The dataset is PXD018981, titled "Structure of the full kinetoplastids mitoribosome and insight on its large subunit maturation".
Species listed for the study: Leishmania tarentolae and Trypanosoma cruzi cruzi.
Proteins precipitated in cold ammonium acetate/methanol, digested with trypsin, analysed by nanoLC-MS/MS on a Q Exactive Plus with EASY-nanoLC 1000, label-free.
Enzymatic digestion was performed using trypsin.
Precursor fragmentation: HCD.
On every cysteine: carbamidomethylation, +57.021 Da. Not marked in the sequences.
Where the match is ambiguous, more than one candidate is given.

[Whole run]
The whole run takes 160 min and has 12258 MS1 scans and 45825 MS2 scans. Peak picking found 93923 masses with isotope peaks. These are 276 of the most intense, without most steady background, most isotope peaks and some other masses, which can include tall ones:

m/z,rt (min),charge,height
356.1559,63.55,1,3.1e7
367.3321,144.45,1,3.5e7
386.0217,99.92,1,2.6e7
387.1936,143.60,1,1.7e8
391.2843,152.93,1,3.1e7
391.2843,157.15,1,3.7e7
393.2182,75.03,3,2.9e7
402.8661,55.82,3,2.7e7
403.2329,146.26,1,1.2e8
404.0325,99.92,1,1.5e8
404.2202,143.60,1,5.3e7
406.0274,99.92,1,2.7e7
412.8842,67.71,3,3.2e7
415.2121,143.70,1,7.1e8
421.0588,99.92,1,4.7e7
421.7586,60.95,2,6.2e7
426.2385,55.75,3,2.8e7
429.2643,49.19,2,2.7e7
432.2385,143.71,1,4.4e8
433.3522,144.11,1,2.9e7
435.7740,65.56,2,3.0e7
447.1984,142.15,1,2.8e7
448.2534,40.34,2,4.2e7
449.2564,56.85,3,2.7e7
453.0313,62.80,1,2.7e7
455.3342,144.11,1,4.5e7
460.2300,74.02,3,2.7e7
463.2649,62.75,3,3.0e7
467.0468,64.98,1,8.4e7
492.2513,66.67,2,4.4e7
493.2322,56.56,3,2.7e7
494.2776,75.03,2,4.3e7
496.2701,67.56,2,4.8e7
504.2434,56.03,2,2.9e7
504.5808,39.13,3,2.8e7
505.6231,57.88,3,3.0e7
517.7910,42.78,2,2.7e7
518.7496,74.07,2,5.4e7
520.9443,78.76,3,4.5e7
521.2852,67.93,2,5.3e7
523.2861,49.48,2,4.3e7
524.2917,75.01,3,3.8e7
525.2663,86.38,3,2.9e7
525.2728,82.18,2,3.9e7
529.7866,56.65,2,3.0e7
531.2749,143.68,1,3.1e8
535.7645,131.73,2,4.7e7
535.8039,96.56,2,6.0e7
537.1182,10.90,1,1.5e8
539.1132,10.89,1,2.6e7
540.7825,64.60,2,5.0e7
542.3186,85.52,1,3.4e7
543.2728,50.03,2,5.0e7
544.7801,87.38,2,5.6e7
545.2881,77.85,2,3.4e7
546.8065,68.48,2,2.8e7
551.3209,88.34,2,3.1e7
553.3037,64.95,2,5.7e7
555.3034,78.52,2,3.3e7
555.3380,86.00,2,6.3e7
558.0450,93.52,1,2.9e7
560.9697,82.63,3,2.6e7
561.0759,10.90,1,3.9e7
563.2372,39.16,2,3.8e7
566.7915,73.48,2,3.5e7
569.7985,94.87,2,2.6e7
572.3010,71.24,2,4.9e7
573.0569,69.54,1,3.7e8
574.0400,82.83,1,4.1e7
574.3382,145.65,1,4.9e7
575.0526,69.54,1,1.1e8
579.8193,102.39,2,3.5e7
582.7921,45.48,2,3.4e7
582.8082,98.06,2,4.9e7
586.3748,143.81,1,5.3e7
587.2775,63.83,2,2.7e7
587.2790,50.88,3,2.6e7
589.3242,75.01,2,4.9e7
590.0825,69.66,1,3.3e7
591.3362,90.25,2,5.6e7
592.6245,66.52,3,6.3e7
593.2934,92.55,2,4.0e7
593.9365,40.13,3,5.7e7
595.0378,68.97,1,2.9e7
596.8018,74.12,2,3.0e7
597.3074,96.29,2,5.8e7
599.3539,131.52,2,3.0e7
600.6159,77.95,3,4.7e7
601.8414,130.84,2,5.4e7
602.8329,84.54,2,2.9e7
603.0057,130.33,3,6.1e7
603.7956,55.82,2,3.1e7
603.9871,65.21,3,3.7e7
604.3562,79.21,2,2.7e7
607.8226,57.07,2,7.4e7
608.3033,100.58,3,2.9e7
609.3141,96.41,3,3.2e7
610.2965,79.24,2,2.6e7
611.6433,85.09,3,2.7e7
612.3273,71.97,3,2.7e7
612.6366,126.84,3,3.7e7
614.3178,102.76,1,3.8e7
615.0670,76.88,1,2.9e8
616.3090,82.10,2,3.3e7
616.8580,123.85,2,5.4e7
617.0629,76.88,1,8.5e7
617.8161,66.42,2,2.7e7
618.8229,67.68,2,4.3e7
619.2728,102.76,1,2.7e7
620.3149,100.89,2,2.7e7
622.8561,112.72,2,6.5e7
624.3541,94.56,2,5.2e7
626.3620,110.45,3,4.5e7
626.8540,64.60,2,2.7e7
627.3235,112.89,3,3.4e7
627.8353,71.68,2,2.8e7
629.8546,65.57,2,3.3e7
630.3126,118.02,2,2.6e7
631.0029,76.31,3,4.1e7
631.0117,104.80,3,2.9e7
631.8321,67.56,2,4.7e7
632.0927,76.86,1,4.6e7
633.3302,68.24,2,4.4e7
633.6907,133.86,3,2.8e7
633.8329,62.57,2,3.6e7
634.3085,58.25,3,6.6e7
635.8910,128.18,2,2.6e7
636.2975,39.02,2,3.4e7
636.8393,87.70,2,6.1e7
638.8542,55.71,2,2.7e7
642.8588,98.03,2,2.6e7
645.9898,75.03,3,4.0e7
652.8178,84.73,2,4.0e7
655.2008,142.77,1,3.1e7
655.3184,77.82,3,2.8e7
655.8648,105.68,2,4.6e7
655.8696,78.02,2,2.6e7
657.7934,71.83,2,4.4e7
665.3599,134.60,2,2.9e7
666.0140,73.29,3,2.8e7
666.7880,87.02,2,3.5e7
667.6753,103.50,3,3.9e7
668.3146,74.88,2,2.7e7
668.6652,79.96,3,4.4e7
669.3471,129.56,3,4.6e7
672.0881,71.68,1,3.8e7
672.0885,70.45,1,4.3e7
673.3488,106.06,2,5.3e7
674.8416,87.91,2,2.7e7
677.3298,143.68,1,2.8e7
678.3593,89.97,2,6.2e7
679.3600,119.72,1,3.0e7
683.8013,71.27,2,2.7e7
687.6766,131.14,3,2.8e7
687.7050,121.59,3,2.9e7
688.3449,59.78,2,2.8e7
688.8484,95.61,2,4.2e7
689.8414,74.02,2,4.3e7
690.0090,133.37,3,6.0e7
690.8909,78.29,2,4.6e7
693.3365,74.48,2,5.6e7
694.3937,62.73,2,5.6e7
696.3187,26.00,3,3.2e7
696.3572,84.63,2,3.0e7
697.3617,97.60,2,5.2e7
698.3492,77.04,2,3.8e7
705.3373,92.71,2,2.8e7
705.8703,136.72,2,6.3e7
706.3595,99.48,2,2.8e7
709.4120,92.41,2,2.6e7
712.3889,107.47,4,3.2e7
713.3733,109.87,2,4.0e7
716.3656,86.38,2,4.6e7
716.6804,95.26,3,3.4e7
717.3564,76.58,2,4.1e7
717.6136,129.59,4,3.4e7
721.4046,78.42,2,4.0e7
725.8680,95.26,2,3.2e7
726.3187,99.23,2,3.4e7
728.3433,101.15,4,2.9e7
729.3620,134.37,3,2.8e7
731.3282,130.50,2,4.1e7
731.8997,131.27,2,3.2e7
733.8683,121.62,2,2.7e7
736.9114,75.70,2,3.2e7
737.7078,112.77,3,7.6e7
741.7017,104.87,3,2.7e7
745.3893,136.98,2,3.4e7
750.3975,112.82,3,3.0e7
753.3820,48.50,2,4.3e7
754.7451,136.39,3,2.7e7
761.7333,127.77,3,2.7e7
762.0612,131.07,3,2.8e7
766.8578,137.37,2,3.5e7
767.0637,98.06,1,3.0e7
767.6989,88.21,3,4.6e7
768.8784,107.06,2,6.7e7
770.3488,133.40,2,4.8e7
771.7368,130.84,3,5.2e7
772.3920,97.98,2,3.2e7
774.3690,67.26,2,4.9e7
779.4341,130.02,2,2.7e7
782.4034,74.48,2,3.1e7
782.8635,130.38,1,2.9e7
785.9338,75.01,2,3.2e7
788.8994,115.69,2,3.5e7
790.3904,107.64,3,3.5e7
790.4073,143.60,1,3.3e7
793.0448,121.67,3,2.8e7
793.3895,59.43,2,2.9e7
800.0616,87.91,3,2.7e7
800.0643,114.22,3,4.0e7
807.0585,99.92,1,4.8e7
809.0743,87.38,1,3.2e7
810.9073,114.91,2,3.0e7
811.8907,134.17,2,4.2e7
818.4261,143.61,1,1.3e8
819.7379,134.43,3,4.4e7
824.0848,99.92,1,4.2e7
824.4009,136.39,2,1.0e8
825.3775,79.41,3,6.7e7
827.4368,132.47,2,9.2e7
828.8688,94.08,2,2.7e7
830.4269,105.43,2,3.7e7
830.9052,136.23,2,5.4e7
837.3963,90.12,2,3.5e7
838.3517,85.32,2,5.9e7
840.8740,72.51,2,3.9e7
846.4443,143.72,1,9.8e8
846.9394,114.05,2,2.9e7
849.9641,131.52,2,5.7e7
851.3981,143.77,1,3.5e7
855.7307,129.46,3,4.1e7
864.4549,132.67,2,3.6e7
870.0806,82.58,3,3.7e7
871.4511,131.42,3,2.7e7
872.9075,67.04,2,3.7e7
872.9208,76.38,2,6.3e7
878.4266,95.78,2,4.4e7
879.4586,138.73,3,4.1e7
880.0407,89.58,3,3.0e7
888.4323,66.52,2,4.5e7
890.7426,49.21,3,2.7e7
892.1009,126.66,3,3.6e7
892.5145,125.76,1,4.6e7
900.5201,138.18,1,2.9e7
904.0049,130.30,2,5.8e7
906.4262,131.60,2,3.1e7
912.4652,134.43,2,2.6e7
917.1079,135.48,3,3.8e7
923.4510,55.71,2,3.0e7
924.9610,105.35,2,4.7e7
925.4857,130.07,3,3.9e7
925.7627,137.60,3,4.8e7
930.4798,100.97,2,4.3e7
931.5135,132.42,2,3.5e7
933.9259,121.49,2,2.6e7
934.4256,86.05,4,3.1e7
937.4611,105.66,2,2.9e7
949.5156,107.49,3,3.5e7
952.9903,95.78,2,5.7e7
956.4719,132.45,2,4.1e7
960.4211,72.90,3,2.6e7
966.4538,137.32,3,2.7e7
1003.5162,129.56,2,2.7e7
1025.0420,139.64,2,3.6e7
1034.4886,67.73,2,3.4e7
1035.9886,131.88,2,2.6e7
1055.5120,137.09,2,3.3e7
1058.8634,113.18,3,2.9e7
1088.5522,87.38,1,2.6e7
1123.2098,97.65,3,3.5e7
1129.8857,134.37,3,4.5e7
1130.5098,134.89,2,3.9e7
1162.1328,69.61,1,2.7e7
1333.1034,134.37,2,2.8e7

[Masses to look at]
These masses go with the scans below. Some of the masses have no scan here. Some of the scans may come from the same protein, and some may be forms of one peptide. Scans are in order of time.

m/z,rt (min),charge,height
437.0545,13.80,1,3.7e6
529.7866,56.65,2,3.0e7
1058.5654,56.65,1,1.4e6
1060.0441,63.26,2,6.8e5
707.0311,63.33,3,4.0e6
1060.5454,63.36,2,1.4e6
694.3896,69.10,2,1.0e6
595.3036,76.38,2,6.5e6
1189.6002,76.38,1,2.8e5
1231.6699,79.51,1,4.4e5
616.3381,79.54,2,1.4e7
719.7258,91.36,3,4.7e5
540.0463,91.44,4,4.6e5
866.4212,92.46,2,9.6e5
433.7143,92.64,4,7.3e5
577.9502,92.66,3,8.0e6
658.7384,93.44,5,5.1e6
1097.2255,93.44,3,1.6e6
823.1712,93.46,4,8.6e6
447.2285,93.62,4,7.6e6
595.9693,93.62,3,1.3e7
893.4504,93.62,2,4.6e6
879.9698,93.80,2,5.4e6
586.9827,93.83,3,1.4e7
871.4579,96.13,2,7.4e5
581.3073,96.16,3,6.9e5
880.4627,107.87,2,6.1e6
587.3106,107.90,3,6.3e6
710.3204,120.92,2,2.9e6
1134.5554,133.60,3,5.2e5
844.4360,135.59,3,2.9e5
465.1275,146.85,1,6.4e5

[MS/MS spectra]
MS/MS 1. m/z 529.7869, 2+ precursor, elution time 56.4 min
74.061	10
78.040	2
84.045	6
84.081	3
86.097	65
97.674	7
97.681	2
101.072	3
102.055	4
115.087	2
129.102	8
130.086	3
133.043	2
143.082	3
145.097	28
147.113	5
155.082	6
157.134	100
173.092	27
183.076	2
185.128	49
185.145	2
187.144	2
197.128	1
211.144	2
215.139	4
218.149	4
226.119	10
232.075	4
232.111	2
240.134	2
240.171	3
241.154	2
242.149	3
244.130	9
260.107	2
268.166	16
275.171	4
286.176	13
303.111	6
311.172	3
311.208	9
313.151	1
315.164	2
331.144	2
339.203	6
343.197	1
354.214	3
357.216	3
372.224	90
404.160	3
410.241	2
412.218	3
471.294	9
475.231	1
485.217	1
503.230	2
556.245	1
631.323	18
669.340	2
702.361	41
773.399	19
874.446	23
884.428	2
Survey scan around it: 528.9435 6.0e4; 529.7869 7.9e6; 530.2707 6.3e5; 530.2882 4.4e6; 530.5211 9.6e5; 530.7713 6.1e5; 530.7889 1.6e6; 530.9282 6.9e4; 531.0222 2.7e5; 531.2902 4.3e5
Fragment ions: 147.113 -> y1 +K, 218.149 -> y2 +A, 275.171 -> y3 +G, 372.224 -> y4 +P, 471.294 -> y5 +V, 631.323 -> y6 +C, 702.361 -> y7 +A, 773.399 -> y8 +A, 874.446 -> y9 +T, 185.128 -> b2 +AL, 286.176 -> b3 +T, 357.216 -> b4 +A, 129.102 -> y1-H2O, 130.086 -> y1-NH3, 354.214 -> y4-H2O, 268.166 -> b3-H2O, 339.203 -> b4-H2O, 410.241 -> b5-H2O, 669.340 -> b7-H2O, 157.134 -> a2, 115.087 -> int. AA-CO, 143.082 -> int. AA, 145.097 -> int. TA-CO, 155.082 -> int. PG, 173.092 -> int. TA, 187.144 -> int. LT-CO, 197.128 -> int. VP, 215.139 -> int. LT, 226.119 -> int. PGA, 232.075 -> int. AC, 232.111 -> int. CV-CO, 244.130 -> int. TAA, 260.107 -> int. CV, 303.111 -> int. AAC, 331.144 -> int. ACV, 404.160 -> int. TAAC, 74.061 -> immonium T, 84.081 -> immonium K-NH3, 86.097 -> immonium L/I, 133.043 -> immonium C(cam)
Assignment: ALTAACVPGAK
P(correct): 0.99
Source protein: Uncharacterized protein (LtaPh_1507700, A0A640KDV4)

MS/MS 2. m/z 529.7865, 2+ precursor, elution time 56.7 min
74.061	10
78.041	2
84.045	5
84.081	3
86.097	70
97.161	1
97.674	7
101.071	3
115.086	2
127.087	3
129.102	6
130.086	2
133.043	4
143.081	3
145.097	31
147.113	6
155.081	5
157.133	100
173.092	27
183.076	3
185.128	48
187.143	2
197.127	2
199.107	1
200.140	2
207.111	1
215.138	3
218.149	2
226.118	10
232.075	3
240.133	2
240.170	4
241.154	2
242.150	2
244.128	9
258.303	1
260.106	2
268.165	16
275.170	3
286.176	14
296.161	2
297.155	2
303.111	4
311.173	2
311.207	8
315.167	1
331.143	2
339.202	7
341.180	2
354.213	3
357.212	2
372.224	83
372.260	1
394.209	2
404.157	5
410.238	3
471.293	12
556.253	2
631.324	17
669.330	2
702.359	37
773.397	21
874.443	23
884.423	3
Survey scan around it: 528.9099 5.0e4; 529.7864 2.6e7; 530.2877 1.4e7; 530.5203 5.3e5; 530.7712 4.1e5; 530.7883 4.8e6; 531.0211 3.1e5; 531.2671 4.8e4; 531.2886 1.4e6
The same precursor as scan 1 and at about the same time. Recurring here: scan 1's y2, y3, y4, y5, y6, y7, y8 and y9.
Fragment ions: 147.113 -> y1 +K, 218.149 -> y2 +A, 275.170 -> y3 +G, 372.224 -> y4 +P, 471.293 -> y5 +V, 631.324 -> y6 +C, 702.359 -> y7 +A, 773.397 -> y8 +A, 874.443 -> y9 +T, 185.128 -> b2 +AL, 286.176 -> b3 +T, 357.212 -> b4 +A, 129.102 -> y1-H2O, 130.086 -> y1-NH3, 200.140 -> y2-H2O, 354.213 -> y4-H2O, 268.165 -> b3-H2O, 339.202 -> b4-H2O, 410.238 -> b5-H2O, 157.133 -> a2, 115.086 -> int. AA-CO, 127.087 -> int. PG-CO, 143.081 -> int. AA, 145.097 -> int. TA-CO, 155.081 -> int. PG, 173.092 -> int. TA, 187.143 -> int. LT-CO, 197.127 -> int. VP, 215.138 -> int. LT, 226.118 -> int. PGA, 232.075 -> int. AC, 244.128 -> int. TAA, 260.106 -> int. CV, 303.111 -> int. AAC, 331.143 -> int. ACV, 404.157 -> int. TAAC, 74.061 -> immonium T, 84.081 -> immonium K-NH3, 86.097 -> immonium L/I, 133.043 -> immonium C(cam)
Assignment: ALTAACVPGAK
P(correct): 0.99
Source protein: Uncharacterized protein (LtaPh_1507700, A0A640KDV4)

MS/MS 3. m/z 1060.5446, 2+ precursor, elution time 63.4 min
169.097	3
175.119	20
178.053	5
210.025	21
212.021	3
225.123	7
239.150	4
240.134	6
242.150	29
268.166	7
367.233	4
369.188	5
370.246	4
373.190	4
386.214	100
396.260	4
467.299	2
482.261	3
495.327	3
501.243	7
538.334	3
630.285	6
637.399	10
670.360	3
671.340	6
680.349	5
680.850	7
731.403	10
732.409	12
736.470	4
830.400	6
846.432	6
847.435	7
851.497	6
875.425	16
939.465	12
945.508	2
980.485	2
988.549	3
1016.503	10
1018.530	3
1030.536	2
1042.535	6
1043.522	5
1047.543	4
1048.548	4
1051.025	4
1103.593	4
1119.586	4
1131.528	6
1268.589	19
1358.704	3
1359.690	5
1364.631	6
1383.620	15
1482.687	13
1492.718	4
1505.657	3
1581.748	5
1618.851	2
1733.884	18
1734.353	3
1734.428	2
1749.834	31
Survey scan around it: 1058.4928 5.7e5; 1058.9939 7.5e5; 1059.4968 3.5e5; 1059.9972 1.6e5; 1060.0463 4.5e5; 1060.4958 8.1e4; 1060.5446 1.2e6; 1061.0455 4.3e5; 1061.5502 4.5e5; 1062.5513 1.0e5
Fragment ions: 175.119 -> y1 +R, 386.214 -> y3 +PN, 501.243 -> y4 +D, 630.285 -> y5 +E, 830.400 -> y7 +TV, 1016.503 -> y9 +SV, 1131.528 -> y10 +D, 1268.589 -> y11 +H, 1383.620 -> y12 +D, 1482.687 -> y13 +V, 1581.748 -> y14 +V, 1749.834 -> y16 +PA, 875.425 -> y16^2, 939.465 -> y17^2 +K, 242.150 -> b2 +LQ, 370.246 -> b3 +K, 467.299 -> b4 +P, 538.334 -> b5 +A, 637.399 -> b6 +V, 736.470 -> b7 +V, 851.497 -> b8 +D, 988.549 -> b9 +H, 1103.593 -> b10 +D, 1618.851 -> b15, 1733.884 -> b16 +D, 369.188 -> y3-NH3, 225.123 -> b2-NH3, 1051.025 -> precursor-H2O^2, 169.097 -> int. PA, 268.166 -> int. PAV, 367.233 -> int. PAVV, 396.260 -> int. KPAV, 482.261 -> int. PAVVD
Assignment: LQKPAVVDHDSVTVEDPNR isolated at M+1
P(correct): 0.99
Source protein: Uncharacterized protein (LtaPh_1507700, A0A640KDV4)

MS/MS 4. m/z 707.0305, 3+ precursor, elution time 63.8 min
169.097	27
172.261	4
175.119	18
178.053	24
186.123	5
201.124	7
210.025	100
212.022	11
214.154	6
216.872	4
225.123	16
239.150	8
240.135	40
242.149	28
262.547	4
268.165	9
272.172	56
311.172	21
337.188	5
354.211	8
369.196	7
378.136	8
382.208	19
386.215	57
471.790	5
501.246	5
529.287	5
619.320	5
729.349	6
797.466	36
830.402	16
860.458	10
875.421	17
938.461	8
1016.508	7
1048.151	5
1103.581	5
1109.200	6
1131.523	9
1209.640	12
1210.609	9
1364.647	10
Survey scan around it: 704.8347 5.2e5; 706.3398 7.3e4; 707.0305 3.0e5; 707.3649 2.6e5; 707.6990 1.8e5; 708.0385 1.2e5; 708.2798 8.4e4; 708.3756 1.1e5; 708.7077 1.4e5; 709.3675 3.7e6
Fragment ions: 175.119 -> y1 +R, 386.215 -> y3 +PN, 501.246 -> y4 +D, 729.349 -> y6 +VE, 830.402 -> y7 +T, 1016.508 -> y9 +SV, 1131.523 -> y10 +D, 875.421 -> y16^2, 242.149 -> b2 +LQ, 1103.581 -> b10, 225.123 -> b2-NH3, 214.154 -> a2, 268.165 -> int. PAV, 354.211 -> int. QKP, 619.320 -> int. PAVVDH
Assignment: LQKPAVVDHDSVTVEDPNR
P(correct): 0.99
Source protein: Uncharacterized protein (LtaPh_1507700, A0A640KDV4)

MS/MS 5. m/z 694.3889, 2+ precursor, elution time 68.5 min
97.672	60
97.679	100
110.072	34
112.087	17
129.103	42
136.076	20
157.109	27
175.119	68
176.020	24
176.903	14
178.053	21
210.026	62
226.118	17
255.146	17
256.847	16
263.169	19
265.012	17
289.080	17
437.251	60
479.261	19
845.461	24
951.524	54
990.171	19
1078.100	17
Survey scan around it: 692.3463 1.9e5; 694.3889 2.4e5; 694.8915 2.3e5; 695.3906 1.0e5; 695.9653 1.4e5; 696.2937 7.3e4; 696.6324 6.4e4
Fragment ions: 175.119 -> y1 +R, 437.251 -> y3 +VY, 845.461 -> y7, 951.524 -> b9, 157.109 -> y1-H2O, 112.087 -> immonium R-NH3, 136.076 -> immonium Y
Assignment: RVTSVPPVDVYR
P(correct): 0.90
Source protein: Uncharacterized protein (LtaPh_1507700, A0A640KDV4)

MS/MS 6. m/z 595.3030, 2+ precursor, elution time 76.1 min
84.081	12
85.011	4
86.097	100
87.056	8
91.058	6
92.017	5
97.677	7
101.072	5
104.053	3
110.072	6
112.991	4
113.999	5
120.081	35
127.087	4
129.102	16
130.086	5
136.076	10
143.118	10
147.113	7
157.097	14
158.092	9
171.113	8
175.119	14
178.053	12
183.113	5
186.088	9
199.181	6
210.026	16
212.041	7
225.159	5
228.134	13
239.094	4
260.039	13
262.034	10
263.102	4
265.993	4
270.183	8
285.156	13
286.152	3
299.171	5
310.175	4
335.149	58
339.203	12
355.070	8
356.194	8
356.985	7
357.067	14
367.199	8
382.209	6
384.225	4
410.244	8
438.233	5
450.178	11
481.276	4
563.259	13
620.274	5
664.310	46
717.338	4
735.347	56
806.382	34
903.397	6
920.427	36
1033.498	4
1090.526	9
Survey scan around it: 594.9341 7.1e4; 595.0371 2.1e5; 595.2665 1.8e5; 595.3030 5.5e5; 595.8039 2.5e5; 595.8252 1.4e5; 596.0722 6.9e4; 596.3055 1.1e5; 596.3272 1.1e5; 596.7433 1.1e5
Fragment ions: 175.119 -> y1 +R, 335.149 -> y2 +C, 450.178 -> y3 +D, 563.259 -> y4 +L, 664.310 -> y5 +T, 735.347 -> y6 +A, 806.382 -> y7 +A, 920.427 -> y8 +N, 1090.526 -> y10 +GL, 157.097 -> b2 +VG, 270.183 -> b3 +L, 384.225 -> b4 +N, 158.092 -> y1-NH3, 717.338 -> y6-H2O, 903.397 -> y8-NH3, 367.199 -> b4-NH3, 438.233 -> b5-NH3, 129.102 -> a2, 143.118 -> int. GL-CO, 171.113 -> int. GL, 186.088 -> int. NA, 228.134 -> int. LN, 285.156 -> int. GLN, 299.171 -> int. LNA, 356.194 -> int. GLNA, 86.097 -> immonium L/I, 87.056 -> immonium N
Assignment: VGLNAATLDCR
P(correct): 0.99
Source protein: Uncharacterized protein (LtaPh_1507700, A0A640KDV4)

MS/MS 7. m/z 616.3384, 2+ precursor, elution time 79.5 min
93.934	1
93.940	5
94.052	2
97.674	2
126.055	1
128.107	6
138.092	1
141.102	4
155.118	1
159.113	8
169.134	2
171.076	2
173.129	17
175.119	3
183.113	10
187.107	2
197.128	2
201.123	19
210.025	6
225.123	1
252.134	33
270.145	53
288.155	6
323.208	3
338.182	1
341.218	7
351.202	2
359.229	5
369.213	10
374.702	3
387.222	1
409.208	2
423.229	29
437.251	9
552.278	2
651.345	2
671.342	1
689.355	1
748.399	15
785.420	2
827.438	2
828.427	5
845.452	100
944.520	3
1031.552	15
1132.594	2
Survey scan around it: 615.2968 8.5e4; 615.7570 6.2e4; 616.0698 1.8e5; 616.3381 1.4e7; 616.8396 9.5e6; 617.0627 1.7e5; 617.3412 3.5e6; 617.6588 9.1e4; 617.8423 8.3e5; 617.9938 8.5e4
Compared with scan 5, this peptide measures about 156.10 Da lighter. The peaks in common include that scan's y1, y3 and y7.
Fragment ions: 175.119 -> y1 +R, 338.182 -> y2 +Y, 437.251 -> y3 +V, 552.278 -> y4 +D, 651.345 -> y5 +V, 748.399 -> y6 +P, 374.702 -> y6^2, 845.452 -> y7 +P, 423.229 -> y7^2, 944.520 -> y8 +V, 1031.552 -> y9 +S, 1132.594 -> y10 +T, 201.123 -> b2 +VT, 288.155 -> b3 +S, 387.222 -> b4 +V, 827.438 -> y7-H2O, 828.427 -> y7-NH3, 183.113 -> b2-H2O, 270.145 -> b3-H2O, 369.213 -> b4-H2O, 173.129 -> a2, 359.229 -> a4, 159.113 -> int. SV-CO, 169.134 -> int. VP-CO, 187.107 -> int. SV, 197.128 -> int. VP, 409.208 -> int. PPVD, 671.342 -> int. PPVDVY
Assignment: VTSVPPVDVYR
P(correct): 0.99
Source protein: Uncharacterized protein (LtaPh_1507700, A0A640KDV4)

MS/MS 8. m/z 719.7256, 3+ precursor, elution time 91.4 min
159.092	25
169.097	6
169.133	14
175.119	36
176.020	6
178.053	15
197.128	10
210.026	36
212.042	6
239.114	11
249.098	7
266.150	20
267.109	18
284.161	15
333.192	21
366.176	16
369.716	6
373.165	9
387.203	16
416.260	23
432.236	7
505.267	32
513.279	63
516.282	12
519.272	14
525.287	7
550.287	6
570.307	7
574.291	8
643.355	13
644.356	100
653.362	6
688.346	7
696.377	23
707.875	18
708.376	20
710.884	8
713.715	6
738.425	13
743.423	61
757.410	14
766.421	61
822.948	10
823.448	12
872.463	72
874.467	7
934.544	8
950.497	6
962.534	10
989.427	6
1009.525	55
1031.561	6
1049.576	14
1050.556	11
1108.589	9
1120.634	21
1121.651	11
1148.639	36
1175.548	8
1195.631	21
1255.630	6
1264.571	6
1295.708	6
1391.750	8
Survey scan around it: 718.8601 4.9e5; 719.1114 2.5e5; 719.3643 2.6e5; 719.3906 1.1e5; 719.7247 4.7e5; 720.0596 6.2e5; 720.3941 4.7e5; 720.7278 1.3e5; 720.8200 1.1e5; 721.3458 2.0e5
Fragment ions: 175.119 -> y1 +R, 644.356 -> y5, 743.423 -> y6 +V, 872.463 -> y7 +E, 1009.525 -> y8 +H, 505.267 -> y8^2, 1108.589 -> y9 +V, 1195.631 -> y10 +S, 1391.750 -> y12 +PV, 696.377 -> y12^2, 822.948 -> y15^2 +GPV, 513.279 -> b4, 570.307 -> b5 +G, 766.421 -> b7 +PV, 432.236 -> b8^2 +P, 962.534 -> b9 +V, 1049.576 -> b10 +S, 525.287 -> b10^2, 1148.639 -> b11 +V, 643.355 -> b12^2 +H, 707.875 -> b13^2 +E, 757.410 -> b14^2 +V, 1031.561 -> b10-H2O, 516.282 -> b10-H2O^2, 738.425 -> a7, 934.544 -> a9, 713.715 -> precursor-H2O^3, 169.133 -> int. PV-CO, 197.128 -> int. PV, 239.114 -> int. HE-CO, 249.098 -> int. HE-H2O, 266.150 -> int. PVS-H2O, 267.109 -> int. HE, 284.161 -> int. PVS, 366.176 -> int. VHE, 708.376 -> b13^2 isotope, 823.448 -> y15^2 isotope
Assignment: LQRN[+0.9840]GPVPVSVHEVPLMQR
P(correct): 0.98
Source protein: Uncharacterized protein (LtaPh_1507700, A0A640KDV4)

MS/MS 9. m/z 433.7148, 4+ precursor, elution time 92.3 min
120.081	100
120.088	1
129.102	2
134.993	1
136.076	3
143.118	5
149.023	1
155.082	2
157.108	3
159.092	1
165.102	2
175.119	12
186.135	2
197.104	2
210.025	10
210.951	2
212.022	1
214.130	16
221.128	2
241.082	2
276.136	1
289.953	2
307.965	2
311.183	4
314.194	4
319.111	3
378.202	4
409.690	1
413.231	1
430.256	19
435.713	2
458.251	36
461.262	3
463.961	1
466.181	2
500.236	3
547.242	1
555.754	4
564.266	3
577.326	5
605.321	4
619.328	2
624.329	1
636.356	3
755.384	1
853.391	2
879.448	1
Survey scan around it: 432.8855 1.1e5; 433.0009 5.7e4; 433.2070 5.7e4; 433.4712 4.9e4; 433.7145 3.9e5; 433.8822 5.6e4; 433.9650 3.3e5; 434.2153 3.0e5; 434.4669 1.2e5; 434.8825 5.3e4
Fragment ions: 175.119 -> y1 +R, 378.202 -> y5^2, 435.713 -> y6^2 +D, 500.236 -> y7^2 +E, 564.266 -> y8^2 +Q, 214.130 -> b2 +RG, 311.183 -> b3 +P, 458.251 -> b4 +F, 605.321 -> b5 +F, 157.108 -> y1-H2O, 314.194 -> y2-NH3, 461.262 -> y3-NH3, 624.329 -> y4-NH3, 853.391 -> y6-NH3, 555.754 -> y8-NH3^2, 197.104 -> b2-NH3, 186.135 -> a2, 430.256 -> a4, 577.326 -> a5, 155.082 -> int. GP, 276.136 -> int. FQ, 120.081 -> immonium F, 136.076 -> immonium Y
Assignment: RGPFFQEDNYFRR
P(correct): 0.99
Source protein: Uncharacterized protein (LtaPh_1507700, A0A640KDV4)

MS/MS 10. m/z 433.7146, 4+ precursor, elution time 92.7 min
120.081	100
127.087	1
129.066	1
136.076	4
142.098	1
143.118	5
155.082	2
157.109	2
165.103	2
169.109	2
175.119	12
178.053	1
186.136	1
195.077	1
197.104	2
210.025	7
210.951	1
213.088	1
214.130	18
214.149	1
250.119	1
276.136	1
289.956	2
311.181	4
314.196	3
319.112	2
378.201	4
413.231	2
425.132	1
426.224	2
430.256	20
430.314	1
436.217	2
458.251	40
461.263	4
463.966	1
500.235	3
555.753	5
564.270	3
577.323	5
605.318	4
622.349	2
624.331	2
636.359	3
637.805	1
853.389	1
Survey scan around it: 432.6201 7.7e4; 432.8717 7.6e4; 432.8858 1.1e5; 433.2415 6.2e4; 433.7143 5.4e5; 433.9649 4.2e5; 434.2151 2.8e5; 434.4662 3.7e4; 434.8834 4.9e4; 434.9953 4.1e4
Same precursor as scan 9 and at about the same time. Recurring here: scan 9's b2, b3, b4, b5, y1, y5^2, y7^2 and y8^2.
Fragment ions: 175.119 -> y1 +R, 378.201 -> y5^2, 500.235 -> y7^2 +ED, 564.270 -> y8^2 +Q, 637.805 -> y9^2 +F, 214.130 -> b2 +RG, 311.181 -> b3 +P, 458.251 -> b4 +F, 605.318 -> b5 +F, 157.109 -> y1-H2O, 314.196 -> y2-NH3, 461.263 -> y3-NH3, 624.331 -> y4-NH3, 853.389 -> y6-NH3, 555.753 -> y8-NH3^2, 197.104 -> b2-NH3, 186.136 -> a2, 430.256 -> a4, 577.323 -> a5, 127.087 -> int. GP-CO, 155.082 -> int. GP, 276.136 -> int. FQ, 120.081 -> immonium F, 136.076 -> immonium Y
Assignment: RGPFFQEDNYFRR
P(correct): 0.99
Source protein: Uncharacterized protein (LtaPh_1507700, A0A640KDV4)

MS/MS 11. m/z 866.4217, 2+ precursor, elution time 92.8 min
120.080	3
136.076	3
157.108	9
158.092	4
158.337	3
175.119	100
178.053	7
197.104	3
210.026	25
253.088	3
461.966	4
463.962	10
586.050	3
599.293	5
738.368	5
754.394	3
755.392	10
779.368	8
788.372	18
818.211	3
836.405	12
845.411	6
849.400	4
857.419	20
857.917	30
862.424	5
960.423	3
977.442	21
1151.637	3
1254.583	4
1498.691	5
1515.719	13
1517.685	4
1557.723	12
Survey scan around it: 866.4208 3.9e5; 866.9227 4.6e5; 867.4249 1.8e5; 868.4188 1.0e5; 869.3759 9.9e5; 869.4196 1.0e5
Fragment ions: 175.119 -> y1 +R, 755.392 -> y5, 788.372 -> y12^2, 862.424 -> b7, 977.442 -> b8 +D, 1557.723 -> b12, 779.368 -> b12^2, 157.108 -> y1-H2O, 158.092 -> y1-NH3, 738.368 -> y5-NH3, 197.104 -> b2-NH3, 960.423 -> b8-NH3, 857.419 -> precursor-H2O^2, 857.917 -> precursor-NH3^2, 120.080 -> immonium F, 136.076 -> immonium Y
Assignment: RGPFFQEDNYFRR
P(correct): 0.90
Source protein: Uncharacterized protein (LtaPh_1507700, A0A640KDV4)

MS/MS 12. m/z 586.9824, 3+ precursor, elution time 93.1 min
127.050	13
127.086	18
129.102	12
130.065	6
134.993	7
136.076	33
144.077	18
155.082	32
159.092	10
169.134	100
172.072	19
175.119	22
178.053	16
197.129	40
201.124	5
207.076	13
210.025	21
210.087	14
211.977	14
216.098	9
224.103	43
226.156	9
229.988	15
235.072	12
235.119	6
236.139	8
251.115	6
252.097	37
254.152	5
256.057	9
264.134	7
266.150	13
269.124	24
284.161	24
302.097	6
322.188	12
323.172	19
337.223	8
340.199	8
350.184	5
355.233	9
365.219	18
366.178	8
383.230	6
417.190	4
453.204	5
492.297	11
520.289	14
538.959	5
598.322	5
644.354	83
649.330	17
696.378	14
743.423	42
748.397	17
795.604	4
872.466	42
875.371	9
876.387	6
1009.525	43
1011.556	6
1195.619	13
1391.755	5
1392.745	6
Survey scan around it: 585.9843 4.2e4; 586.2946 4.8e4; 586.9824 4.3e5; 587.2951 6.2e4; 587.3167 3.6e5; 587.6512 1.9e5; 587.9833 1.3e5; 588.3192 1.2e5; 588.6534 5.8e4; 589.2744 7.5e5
Against scan 8, the neutral mass is about 398.23 Da lighter. Recurring here: that scan's y1, y5, y6, y7, y8, y10, y12 and y12^2. Moved by the same mass: scan 8's b5 to 172.072 (b2 here).
Fragment ions: 175.119 -> y1 +R, 644.354 -> y5, 743.423 -> y6 +V, 872.466 -> y7 +E, 1009.525 -> y8 +H, 1195.619 -> y10 +SV, 598.322 -> y10^2, 1391.755 -> y12 +PV, 696.378 -> y12^2, 172.072 -> b2 +NG, 269.124 -> b3 +P, 417.190 -> y3-NH3, 251.115 -> b3-H2O, 252.097 -> b3-NH3, 350.184 -> b4-H2O, 144.077 -> a2, 254.152 -> int. GPV, 266.150 -> int. PVS-H2O, 284.161 -> int. PVS, 366.178 -> int. VHE, 383.230 -> int. VPVS, 520.289 -> int. PVSVH, 649.330 -> int. PVSVHE
Assignment: NGPVPVSVHEVPLMQR
P(correct): 0.99
Source protein: Uncharacterized protein (LtaPh_1507700, A0A640KDV4)

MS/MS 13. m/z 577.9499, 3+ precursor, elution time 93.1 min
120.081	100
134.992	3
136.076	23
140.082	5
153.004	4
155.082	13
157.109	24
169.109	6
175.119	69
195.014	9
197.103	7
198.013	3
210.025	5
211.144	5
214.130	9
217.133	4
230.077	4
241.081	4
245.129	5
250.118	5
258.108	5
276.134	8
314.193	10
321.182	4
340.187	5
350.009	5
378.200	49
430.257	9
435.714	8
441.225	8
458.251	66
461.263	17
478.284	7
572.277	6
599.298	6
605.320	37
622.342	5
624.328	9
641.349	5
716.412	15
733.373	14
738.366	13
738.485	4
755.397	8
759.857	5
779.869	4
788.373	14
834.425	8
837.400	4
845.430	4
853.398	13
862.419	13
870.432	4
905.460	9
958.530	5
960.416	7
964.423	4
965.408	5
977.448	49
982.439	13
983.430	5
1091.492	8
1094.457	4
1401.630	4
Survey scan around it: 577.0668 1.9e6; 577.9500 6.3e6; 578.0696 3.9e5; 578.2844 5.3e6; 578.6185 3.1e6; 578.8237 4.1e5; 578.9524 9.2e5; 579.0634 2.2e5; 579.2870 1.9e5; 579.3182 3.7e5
The same neutral mass as scan 11, at another charge and at about the same time. The peaks in common include scan 11's b7, b8, y1, y5 and y12^2.
Fragment ions: 175.119 -> y1 +R, 478.284 -> y3 +FR, 641.349 -> y4 +Y, 321.182 -> y4^2, 755.397 -> y5 +N, 378.200 -> y5^2, 870.432 -> y6 +D, 435.714 -> y6^2, 759.857 -> y11^2, 788.373 -> y12^2 +G, 214.130 -> b2 +RG, 458.251 -> b4 +PF, 605.320 -> b5 +F, 733.373 -> b6 +Q, 862.419 -> b7 +E, 977.448 -> b8 +D, 1091.492 -> b9 +N, 1401.630 -> b11 +YF, 157.109 -> y1-H2O, 314.193 -> y2-NH3, 461.263 -> y3-NH3, 624.328 -> y4-NH3, 738.366 -> y5-NH3, 853.398 -> y6-NH3, 982.439 -> y7-NH3, 779.869 -> y12-NH3^2, 197.103 -> b2-NH3, 441.225 -> b4-NH3, 960.416 -> b8-NH3, 430.257 -> a4, 834.425 -> a7, 572.277 -> precursor-NH3^3, 155.082 -> int. GP, 217.133 -> int. PF-CO, 230.077 -> int. DN, 245.129 -> int. PF, 258.108 -> int. QE, 276.134 -> int. FQ, 120.081 -> immonium F, 136.076 -> immonium Y
Assignment: RGPFFQEDNYFRR
P(correct): 0.99
Source protein: Uncharacterized protein (LtaPh_1507700, A0A640KDV4)

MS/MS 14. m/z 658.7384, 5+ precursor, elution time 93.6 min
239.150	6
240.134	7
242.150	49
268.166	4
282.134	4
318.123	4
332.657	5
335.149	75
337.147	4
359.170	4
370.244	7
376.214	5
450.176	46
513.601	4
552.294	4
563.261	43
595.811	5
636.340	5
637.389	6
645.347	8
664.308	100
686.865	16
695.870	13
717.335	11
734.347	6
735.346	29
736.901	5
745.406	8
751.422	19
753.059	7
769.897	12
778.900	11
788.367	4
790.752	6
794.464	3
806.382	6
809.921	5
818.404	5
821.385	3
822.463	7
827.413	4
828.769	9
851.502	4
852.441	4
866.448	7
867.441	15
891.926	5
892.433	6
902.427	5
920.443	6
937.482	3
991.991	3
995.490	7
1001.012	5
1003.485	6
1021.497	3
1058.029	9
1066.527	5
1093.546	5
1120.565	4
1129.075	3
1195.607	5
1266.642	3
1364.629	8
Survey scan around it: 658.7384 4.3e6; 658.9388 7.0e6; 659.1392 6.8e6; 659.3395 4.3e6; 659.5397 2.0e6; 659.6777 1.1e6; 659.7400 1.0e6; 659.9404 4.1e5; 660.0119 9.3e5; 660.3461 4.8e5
Compared with scan 6, this peptide measures about 2100.06 Da heavier. Recurring here: that scan's y2, y3, y4, y5, y6 and y7.
Fragment ions: 335.149 -> y2 +CR, 450.176 -> y3 +D, 563.261 -> y4 +L, 282.134 -> y4^2, 664.308 -> y5 +T, 332.657 -> y5^2, 735.346 -> y6 +A, 806.382 -> y7 +A, 778.900 -> y14^2, 242.150 -> b2 +LQ, 370.244 -> b3 +K, 851.502 -> b8, 552.294 -> b10^2 +HD, 595.811 -> b11^2 +S, 645.347 -> b12^2 +V, 695.870 -> b13^2 +T, 745.406 -> b14^2 +V, 809.921 -> b15^2 +E, 867.441 -> b16^2 +D, 1129.075 -> b21^2, 753.059 -> b21^3, 790.752 -> b22^3 +L, 828.769 -> b23^3 +N, 852.441 -> b24^3 +A, 318.123 -> y2-NH3, 717.335 -> y6-H2O, 359.170 -> y6-H2O^2, 788.367 -> y7-H2O, 769.897 -> y14-H2O^2, 827.413 -> y15-H2O^2, 891.926 -> y16-H2O^2, 892.433 -> y16-NH3^2, 991.991 -> y18-H2O^2, 636.340 -> b12-H2O^2, 686.865 -> b13-H2O^2, 1120.565 -> b21-NH3^2, 268.166 -> int. PAV
Assignment: LQKPAVVDHDSVTVEDPNRVGLNAATLDCR
P(correct): 0.99
Source protein: Uncharacterized protein (LtaPh_1507700, A0A640KDV4)

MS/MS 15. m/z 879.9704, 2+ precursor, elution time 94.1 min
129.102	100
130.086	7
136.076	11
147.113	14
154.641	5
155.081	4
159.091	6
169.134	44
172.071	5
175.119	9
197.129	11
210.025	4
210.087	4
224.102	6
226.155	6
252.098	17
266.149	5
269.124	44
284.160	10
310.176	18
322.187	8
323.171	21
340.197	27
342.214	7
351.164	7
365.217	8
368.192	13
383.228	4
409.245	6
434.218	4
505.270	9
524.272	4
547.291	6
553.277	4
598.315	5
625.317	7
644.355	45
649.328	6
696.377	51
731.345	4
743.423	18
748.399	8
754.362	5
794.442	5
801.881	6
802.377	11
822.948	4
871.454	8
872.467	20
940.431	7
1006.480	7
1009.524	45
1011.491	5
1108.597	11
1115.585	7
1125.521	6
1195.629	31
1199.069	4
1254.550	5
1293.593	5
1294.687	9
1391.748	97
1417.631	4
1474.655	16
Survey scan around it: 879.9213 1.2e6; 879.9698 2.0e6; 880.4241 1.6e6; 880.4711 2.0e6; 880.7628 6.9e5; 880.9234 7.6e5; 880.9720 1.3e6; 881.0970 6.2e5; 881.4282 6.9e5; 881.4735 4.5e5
Same neutral mass as scan 12, at another charge. Recurring here: that scan's y5, y6, y7, y8, y10, y10^2, y12 and y12^2.
Fragment ions: 175.119 -> y1 +R, 434.218 -> y3 +MQ, 644.355 -> y5 +PL, 743.423 -> y6 +V, 872.467 -> y7 +E, 1009.524 -> y8 +H, 505.270 -> y8^2, 1108.597 -> y9 +V, 1195.629 -> y10 +S, 598.315 -> y10^2, 1294.687 -> y11 +V, 1391.748 -> y12 +P, 696.377 -> y12^2, 794.442 -> y14^2 +PV, 822.948 -> y15^2 +G, 172.071 -> b2 +NG, 269.124 -> b3 +P, 368.192 -> b4 +V, 1115.585 -> b11, 252.098 -> b3-NH3, 351.164 -> b4-NH3, 871.454 -> precursor-NH3^2, 155.081 -> int. GP, 169.134 -> int. PV-CO, 197.129 -> int. PV, 266.149 -> int. PVS-H2O, 284.160 -> int. PVS, 383.228 -> int. VPVS, 649.328 -> int. PVSVHE
Assignment: NGPVPVSVHEVPLMQR
P(correct): 0.99
Source protein: Uncharacterized protein (LtaPh_1507700, A0A640KDV4)
Likely also present: GGKPPNPSTHPYLTGEPCPVYGWK (3+), giving 147.113 -> y1, 340.197 -> b4, 553.277 -> y4, 1006.480 -> y8, 1293.593 -> y11

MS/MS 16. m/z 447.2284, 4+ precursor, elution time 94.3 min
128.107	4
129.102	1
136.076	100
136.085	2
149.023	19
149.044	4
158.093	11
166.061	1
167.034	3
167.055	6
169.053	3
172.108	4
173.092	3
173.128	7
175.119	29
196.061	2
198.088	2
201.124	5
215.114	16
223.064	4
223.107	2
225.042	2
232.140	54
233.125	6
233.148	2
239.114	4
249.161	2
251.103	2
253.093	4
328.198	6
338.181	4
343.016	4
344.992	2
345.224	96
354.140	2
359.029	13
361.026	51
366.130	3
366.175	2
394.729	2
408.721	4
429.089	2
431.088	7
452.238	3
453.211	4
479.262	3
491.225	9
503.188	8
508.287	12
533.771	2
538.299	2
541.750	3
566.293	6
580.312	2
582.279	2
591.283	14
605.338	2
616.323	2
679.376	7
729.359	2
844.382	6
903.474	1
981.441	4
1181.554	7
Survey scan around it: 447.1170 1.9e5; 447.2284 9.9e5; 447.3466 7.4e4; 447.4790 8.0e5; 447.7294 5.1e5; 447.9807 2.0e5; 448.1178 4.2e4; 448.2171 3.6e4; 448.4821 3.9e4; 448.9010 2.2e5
Fragment ions: 175.119 -> y1 +R, 232.140 -> y2 +G, 345.224 -> y3 +I, 508.287 -> y4 +Y, 605.338 -> y5 +P, 201.124 -> b2 +VT, 338.181 -> b3 +H, 453.211 -> b4 +D, 566.293 -> b5 +L, 679.376 -> b6 +I, 408.721 -> b7^2 +H, 903.474 -> b8 +S, 452.238 -> b8^2, 533.771 -> b9^2 +Y, 1181.554 -> b10 +D, 591.283 -> b10^2, 158.093 -> y1-NH3, 215.114 -> y2-NH3, 328.198 -> y3-NH3, 582.279 -> b10-H2O^2, 173.128 -> a2, 538.299 -> a5, 223.107 -> int. SY-CO, 239.114 -> int. TH, 251.103 -> int. SY, 253.093 -> int. HD, 354.140 -> int. THD, 366.130 -> int. SYD, 366.175 -> int. HDL, 479.262 -> int. HDLI, 503.188 -> int. HSYD, 136.076 -> immonium Y
Assignment: VTHDLIHSYDPYIGR
P(correct): 0.99
Source protein: Uncharacterized protein (LtaPh_1507700, A0A640KDV4)

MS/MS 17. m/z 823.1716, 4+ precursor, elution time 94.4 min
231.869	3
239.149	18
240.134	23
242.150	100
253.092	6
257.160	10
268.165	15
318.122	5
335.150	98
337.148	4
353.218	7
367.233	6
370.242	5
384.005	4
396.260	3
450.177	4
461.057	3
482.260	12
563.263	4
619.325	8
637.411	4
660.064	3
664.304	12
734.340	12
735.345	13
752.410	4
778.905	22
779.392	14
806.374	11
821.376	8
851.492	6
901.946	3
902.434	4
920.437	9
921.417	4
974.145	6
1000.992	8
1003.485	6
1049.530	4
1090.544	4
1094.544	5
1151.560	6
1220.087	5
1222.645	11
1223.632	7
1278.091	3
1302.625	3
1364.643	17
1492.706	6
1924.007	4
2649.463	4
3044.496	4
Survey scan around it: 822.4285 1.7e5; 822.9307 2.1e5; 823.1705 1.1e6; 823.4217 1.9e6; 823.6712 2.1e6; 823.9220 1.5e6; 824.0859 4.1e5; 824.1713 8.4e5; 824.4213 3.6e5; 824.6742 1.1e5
Same neutral mass as scan 14, at another charge. Shared peaks include that scan's b8, y2, y3, y4, y5, y6, y7 and y14^2.
Fragment ions: 335.150 -> y2 +CR, 450.177 -> y3 +D, 563.263 -> y4 +L, 664.304 -> y5 +T, 735.345 -> y6 +A, 806.374 -> y7 +A, 920.437 -> y8 +N, 1090.544 -> y10 +GL, 778.905 -> y14^2, 1000.992 -> y18^2, 1151.560 -> y21^2 +DSV, 1220.087 -> y22^2 +H, 974.145 -> y27^3, 242.150 -> b2 +LQ, 370.242 -> b3 +K, 637.411 -> b6 +PAV, 851.492 -> b8 +VD, 318.122 -> y2-NH3, 353.218 -> b3-NH3, 253.092 -> int. DH, 257.160 -> int. QK, 268.165 -> int. PAV, 367.233 -> int. PAVV, 396.260 -> int. KPAV, 482.260 -> int. PAVVD
Assignment: LQKPAVVDHDSVTVEDPNRVGLNAATLDCR
P(correct): 0.99
Source protein: Uncharacterized protein (LtaPh_1507700, A0A640KDV4)

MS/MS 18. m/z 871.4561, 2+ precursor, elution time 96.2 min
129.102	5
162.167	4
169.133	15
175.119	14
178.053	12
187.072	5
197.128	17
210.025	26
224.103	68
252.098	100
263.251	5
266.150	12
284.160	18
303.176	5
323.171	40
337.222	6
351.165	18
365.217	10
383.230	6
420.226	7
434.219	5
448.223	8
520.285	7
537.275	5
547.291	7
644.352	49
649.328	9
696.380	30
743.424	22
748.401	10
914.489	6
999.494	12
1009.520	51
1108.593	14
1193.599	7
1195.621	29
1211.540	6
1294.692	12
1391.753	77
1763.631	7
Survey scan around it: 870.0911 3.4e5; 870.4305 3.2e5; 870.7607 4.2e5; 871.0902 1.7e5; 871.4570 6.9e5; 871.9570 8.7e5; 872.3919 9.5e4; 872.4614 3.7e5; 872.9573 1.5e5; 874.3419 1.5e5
Against scan 12, this peptide measures about 17.03 Da lighter. The peaks in common include that scan's y1, y5, y6, y8, y12 and y12^2. Moved by the same mass: scan 12's b3 to 252.098.
Fragment ions: 175.119 -> y1 +R, 303.176 -> y2 +Q, 434.219 -> y3 +M, 644.352 -> y5 +PL, 743.424 -> y6 +V, 1009.520 -> y8 +HE, 1108.593 -> y9 +V, 1294.692 -> y11 +VS, 1391.753 -> y12 +P, 696.380 -> y12^2, 252.098 -> b3 +N[-17.0265]GP, 351.165 -> b4 +V, 448.223 -> b5 +P, 547.291 -> b6 +V, 999.494 -> b10, 1195.621 -> b12 +VP, 224.103 -> a3, 323.171 -> a4, 420.226 -> a5, 169.133 -> int. PV-CO, 197.128 -> int. PV, 266.150 -> int. PVS-H2O, 284.160 -> int. PVS, 383.230 -> int. VPVS, 520.285 -> int. PVSVH, 649.328 -> int. PVSVHE
Assignment: N[-17.0265]GPVPVSVHEVPLMQR
P(correct): 0.70
Source protein: Uncharacterized protein (LtaPh_1507700, A0A640KDV4), if the peptide is right

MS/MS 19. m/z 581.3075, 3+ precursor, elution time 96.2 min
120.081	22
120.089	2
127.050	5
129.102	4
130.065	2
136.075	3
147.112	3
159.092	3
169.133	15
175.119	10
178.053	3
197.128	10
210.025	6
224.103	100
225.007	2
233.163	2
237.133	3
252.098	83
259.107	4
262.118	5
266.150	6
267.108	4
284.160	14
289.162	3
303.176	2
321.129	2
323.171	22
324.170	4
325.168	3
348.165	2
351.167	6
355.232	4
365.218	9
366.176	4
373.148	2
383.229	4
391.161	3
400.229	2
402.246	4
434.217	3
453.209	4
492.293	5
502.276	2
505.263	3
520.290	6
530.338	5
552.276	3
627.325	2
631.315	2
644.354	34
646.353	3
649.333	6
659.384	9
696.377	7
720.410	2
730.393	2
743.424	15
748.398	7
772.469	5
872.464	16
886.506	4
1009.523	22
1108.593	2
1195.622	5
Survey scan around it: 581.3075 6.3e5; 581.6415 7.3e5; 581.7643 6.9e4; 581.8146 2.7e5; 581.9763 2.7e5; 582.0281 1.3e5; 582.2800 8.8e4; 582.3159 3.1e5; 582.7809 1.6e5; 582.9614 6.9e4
Compared with scan 12, the neutral mass is about 17.02 Da lighter. Recurring here: that scan's y1, y5, y6, y7, y8 and y12^2. Moved by the same mass: that scan's b3 to 252.098.
Fragment ions: 175.119 -> y1 +R, 303.176 -> y2 +Q, 434.217 -> y3 +M, 644.354 -> y5 +PL, 743.424 -> y6 +V, 872.464 -> y7 +E, 1009.523 -> y8 +H, 505.263 -> y8^2, 1108.593 -> y9 +V, 696.377 -> y12^2 +PVS, 252.098 -> b3 +N[-17.0265]GP, 351.167 -> b4 +V, 627.325 -> y5-NH3, 127.050 -> a2, 224.103 -> a3, 323.171 -> a4, 169.133 -> int. PV-CO, 197.128 -> int. PV, 237.133 -> int. VH, 266.150 -> int. PVS-H2O, 267.108 -> int. HE, 284.160 -> int. PVS, 348.165 -> int. VHE-H2O, 366.176 -> int. VHE, 383.229 -> int. VPVS, 453.209 -> int. SVHE, 520.290 -> int. PVSVH, 649.333 -> int. PVSVHE
Assignment: N[-17.0265]GPVPVSVHEVPLMQR
P(correct): 0.70
Source protein: Uncharacterized protein (LtaPh_1507700, A0A640KDV4), if the peptide is right

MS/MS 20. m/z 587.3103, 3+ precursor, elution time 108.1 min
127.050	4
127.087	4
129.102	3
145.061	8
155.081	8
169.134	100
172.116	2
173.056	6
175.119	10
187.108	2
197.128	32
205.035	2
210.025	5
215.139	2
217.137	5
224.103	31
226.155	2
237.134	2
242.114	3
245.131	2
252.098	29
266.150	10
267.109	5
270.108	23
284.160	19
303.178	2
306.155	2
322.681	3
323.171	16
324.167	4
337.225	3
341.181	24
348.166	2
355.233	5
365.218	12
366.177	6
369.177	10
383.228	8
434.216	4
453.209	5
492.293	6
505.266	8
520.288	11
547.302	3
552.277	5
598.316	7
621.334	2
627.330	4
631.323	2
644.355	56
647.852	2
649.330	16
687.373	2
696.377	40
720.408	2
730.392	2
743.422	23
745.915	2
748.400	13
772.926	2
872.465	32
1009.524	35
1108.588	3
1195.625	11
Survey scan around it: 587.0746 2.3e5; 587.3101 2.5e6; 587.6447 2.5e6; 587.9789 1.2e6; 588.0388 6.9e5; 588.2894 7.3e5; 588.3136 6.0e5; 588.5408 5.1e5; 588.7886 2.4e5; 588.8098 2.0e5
Compared with scan 15, the neutral mass is about 0.98 Da heavier. Shared peaks include that scan's y6, y7, y8, y8^2, y9, y10, y10^2 and y12^2. Moved by the same mass: scan 15's b2 to 173.056, b3 to 270.108, b4 to 369.177.
Fragment ions: 175.119 -> y1 +R, 303.178 -> y2 +Q, 434.216 -> y3 +M, 547.302 -> y4 +L, 644.355 -> y5 +P, 322.681 -> y5^2, 743.422 -> y6 +V, 872.465 -> y7 +E, 1009.524 -> y8 +H, 505.266 -> y8^2, 1108.588 -> y9 +V, 1195.625 -> y10 +S, 598.316 -> y10^2, 647.852 -> y11^2 +V, 696.377 -> y12^2 +P, 745.915 -> y13^2 +V, 173.056 -> b2 +N[+0.9840]G, 270.108 -> b3 +P, 369.177 -> b4 +V, 627.330 -> y5-NH3, 687.373 -> y12-H2O^2, 252.098 -> b3-H2O, 145.061 -> a2, 242.114 -> a3, 341.181 -> a4, 127.087 -> int. GP-CO, 155.081 -> int. GP, 169.134 -> int. PV-CO, 187.108 -> int. VS, 197.128 -> int. PV, 217.137 -> int. LM-CO, 237.134 -> int. VH, 245.131 -> int. LM, 266.150 -> int. PVS-H2O, 267.109 -> int. HE, 284.160 -> int. PVS, 306.155 -> int. SVH-H2O, 324.167 -> int. SVH, 348.166 -> int. VHE-H2O, 366.177 -> int. VHE, 383.228 -> int. VPVS, 453.209 -> int. SVHE, 520.288 -> int. PVSVH, 649.330 -> int. PVSVHE
Assignment: N[+0.9840]GPVPVSVHEVPLMQR
P(correct): 0.98
Source protein: Uncharacterized protein (LtaPh_1507700, A0A640KDV4)

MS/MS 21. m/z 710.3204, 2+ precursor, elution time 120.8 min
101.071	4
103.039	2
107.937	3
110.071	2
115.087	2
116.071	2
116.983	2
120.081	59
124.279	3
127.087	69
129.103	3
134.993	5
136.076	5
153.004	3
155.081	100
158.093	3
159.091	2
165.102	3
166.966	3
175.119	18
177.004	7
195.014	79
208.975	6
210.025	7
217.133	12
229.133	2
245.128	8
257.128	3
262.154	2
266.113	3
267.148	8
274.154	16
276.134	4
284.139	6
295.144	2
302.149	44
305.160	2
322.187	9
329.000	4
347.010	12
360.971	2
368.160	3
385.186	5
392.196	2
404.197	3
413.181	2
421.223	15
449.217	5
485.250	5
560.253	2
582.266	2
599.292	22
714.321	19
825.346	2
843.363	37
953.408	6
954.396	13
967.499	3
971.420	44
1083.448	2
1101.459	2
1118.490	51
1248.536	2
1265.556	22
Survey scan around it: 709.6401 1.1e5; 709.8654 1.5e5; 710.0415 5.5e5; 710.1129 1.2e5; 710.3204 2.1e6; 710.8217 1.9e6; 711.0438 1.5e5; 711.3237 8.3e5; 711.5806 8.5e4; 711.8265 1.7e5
Fragment ions: 175.119 -> y1 +R, 322.187 -> y2 +F, 485.250 -> y3 +Y, 599.292 -> y4 +N, 714.321 -> y5 +D, 843.363 -> y6 +E, 971.420 -> y7 +Q, 1118.490 -> y8 +F, 1265.556 -> y9 +F, 155.081 -> b2 +GP, 302.149 -> b3 +F, 449.217 -> b4 +F, 158.093 -> y1-NH3, 305.160 -> y2-NH3, 582.266 -> y4-NH3, 825.346 -> y6-H2O, 413.181 -> y6-H2O^2, 953.408 -> y7-H2O, 954.396 -> y7-NH3, 1101.459 -> y8-NH3, 1248.536 -> y9-NH3, 284.139 -> b3-H2O, 560.253 -> b5-NH3, 127.087 -> a2, 274.154 -> a3, 421.223 -> a4, 217.133 -> int. PF-CO, 245.128 -> int. PF, 267.148 -> int. FF-CO, 276.134 -> int. FQ, 295.144 -> int. FF, 392.196 -> int. PFF, 101.071 -> immonium Q, 120.081 -> immonium F, 136.076 -> immonium Y
Assignment: GPFFQEDNYFR
P(correct): 0.99
Source protein: Uncharacterized protein (LtaPh_1507700, A0A640KDV4)

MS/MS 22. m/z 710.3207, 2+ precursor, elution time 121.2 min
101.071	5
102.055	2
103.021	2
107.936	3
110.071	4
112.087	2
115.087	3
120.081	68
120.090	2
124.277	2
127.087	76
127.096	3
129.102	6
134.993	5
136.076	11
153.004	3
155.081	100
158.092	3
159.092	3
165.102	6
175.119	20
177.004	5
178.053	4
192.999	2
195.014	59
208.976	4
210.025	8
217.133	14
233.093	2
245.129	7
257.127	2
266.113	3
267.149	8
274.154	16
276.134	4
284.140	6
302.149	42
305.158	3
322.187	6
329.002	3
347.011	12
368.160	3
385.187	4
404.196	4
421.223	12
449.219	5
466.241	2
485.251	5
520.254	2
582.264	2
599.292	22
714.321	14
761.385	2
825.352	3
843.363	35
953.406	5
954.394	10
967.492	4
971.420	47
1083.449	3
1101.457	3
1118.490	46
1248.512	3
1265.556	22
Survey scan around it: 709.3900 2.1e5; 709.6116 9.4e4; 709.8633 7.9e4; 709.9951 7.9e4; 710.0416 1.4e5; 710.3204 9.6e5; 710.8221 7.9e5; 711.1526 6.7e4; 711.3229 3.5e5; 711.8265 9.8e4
Same precursor as scan 21 and at about the same time. The peaks in common include that scan's y2, y3, y4, y5, y6, y7, y8 and y9.
Fragment ions: 175.119 -> y1 +R, 322.187 -> y2 +F, 485.251 -> y3 +Y, 599.292 -> y4 +N, 714.321 -> y5 +D, 843.363 -> y6 +E, 971.420 -> y7 +Q, 1118.490 -> y8 +F, 1265.556 -> y9 +F, 155.081 -> b2 +GP, 302.149 -> b3 +F, 449.219 -> b4 +F, 158.092 -> y1-NH3, 305.158 -> y2-NH3, 582.264 -> y4-NH3, 825.352 -> y6-H2O, 953.406 -> y7-H2O, 954.394 -> y7-NH3, 1101.457 -> y8-NH3, 284.140 -> b3-H2O, 127.087 -> a2, 274.154 -> a3, 421.223 -> a4, 217.133 -> int. PF-CO, 245.129 -> int. PF, 276.134 -> int. FQ, 520.254 -> int. PFFQ, 101.071 -> immonium Q, 102.055 -> immonium E, 112.087 -> immonium R-NH3, 120.081 -> immonium F, 136.076 -> immonium Y
Assignment: GPFFQEDNYFR
P(correct): 0.99
Source protein: Uncharacterized protein (LtaPh_1507700, A0A640KDV4)

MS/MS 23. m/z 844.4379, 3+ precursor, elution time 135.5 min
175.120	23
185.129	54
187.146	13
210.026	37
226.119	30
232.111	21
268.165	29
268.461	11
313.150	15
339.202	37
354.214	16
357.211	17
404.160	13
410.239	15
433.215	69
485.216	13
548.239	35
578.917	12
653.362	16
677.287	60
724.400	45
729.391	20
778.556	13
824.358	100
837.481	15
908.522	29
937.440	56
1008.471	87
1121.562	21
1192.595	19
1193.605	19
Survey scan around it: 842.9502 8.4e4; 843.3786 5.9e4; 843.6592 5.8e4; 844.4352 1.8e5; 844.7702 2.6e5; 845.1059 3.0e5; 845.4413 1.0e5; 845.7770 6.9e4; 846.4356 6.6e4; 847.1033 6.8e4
Fragment ions: 175.120 -> y1 +R, 433.215 -> y4 +GNS, 548.239 -> y5 +D, 677.287 -> y6 +E, 824.358 -> y7 +F, 937.440 -> y8 +I, 1008.471 -> y9 +A, 1121.562 -> y10 +I, 1192.595 -> y11 +A, 185.129 -> b2 +AL, 357.211 -> b4 +TA, 268.165 -> b3-H2O, 339.202 -> b4-H2O, 410.239 -> b5-H2O, 226.119 -> int. PGA, 354.214 -> int. PGAK, 404.160 -> int. TAAC, 1193.605 -> y11 isotope
Assignment: ALTAACVPGAKLADAIAIFEDGNSR
P(correct): 0.90
Source protein: Uncharacterized protein (LtaPh_1507700, A0A640KDV4)

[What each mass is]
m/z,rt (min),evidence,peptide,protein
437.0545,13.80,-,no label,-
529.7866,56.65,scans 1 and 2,ALTAACVPGAK,Uncharacterized protein (A0A640KDV4)
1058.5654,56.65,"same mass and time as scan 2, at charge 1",ALTAACVPGAK,Uncharacterized protein (A0A640KDV4)
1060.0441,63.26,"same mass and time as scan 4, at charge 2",LQKPAVVDHDSVTVEDPNR,Uncharacterized protein (A0A640KDV4)
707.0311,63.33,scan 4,LQKPAVVDHDSVTVEDPNR,Uncharacterized protein (A0A640KDV4)
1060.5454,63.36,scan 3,LQKPAVVDHDSVTVEDPNR isolated at M+1,Uncharacterized protein (A0A640KDV4)
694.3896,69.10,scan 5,RVTSVPPVDVYR,Uncharacterized protein (A0A640KDV4)
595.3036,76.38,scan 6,VGLNAATLDCR,Uncharacterized protein (A0A640KDV4)
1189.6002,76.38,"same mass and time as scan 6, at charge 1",VGLNAATLDCR,Uncharacterized protein (A0A640KDV4)
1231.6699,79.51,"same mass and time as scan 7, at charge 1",VTSVPPVDVYR,Uncharacterized protein (A0A640KDV4)
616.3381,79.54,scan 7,VTSVPPVDVYR,Uncharacterized protein (A0A640KDV4)
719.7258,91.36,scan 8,LQRN[+0.9840]GPVPVSVHEVPLMQR,Uncharacterized protein (A0A640KDV4)
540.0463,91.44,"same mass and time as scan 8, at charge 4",LQRN[+0.9840]GPVPVSVHEVPLMQR,Uncharacterized protein (A0A640KDV4)
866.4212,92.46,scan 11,RGPFFQEDNYFRR,Uncharacterized protein (A0A640KDV4)
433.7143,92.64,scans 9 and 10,RGPFFQEDNYFRR,Uncharacterized protein (A0A640KDV4)
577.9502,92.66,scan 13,RGPFFQEDNYFRR,Uncharacterized protein (A0A640KDV4)
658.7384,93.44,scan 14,LQKPAVVDHDSVTVEDPNRVGLNAATLDCR,Uncharacterized protein (A0A640KDV4)
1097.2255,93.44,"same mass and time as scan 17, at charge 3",LQKPAVVDHDSVTVEDPNRVGLNAATLDCR,Uncharacterized protein (A0A640KDV4)
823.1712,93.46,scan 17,LQKPAVVDHDSVTVEDPNRVGLNAATLDCR,Uncharacterized protein (A0A640KDV4)
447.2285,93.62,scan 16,VTHDLIHSYDPYIGR,Uncharacterized protein (A0A640KDV4)
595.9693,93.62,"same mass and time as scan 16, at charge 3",VTHDLIHSYDPYIGR,Uncharacterized protein (A0A640KDV4)
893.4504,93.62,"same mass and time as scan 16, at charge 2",VTHDLIHSYDPYIGR,Uncharacterized protein (A0A640KDV4)
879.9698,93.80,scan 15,NGPVPVSVHEVPLMQR,Uncharacterized protein (A0A640KDV4)
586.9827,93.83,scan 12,NGPVPVSVHEVPLMQR,Uncharacterized protein (A0A640KDV4)
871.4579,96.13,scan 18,N[-17.0265]GPVPVSVHEVPLMQR (uncertain),"Uncharacterized protein (A0A640KDV4), if the peptide is right"
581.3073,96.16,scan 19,N[-17.0265]GPVPVSVHEVPLMQR (uncertain),"Uncharacterized protein (A0A640KDV4), if the peptide is right"
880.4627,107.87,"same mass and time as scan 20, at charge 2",N[+0.9840]GPVPVSVHEVPLMQR,Uncharacterized protein (A0A640KDV4)
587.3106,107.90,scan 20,N[+0.9840]GPVPVSVHEVPLMQR,Uncharacterized protein (A0A640KDV4)
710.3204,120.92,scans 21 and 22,GPFFQEDNYFR,Uncharacterized protein (A0A640KDV4)
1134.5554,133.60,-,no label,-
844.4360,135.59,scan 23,ALTAACVPGAKLADAIAIFEDGNSR,Uncharacterized protein (A0A640KDV4)
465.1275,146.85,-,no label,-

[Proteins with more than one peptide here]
- Scans 1, 2, 3, 4, 5, 6, 7, 8, 9, 10, 11, 12, 13, 14, 15, 16, 17, 20, 21, 22 and 23: 12 peptides of Uncharacterized protein (LtaPh_1507700, A0A640KDV4). These scans cover residues 117-161, 170-182, 186-204 and 223-259 of its 655 residues. Scans 18 and 19 may belong here too.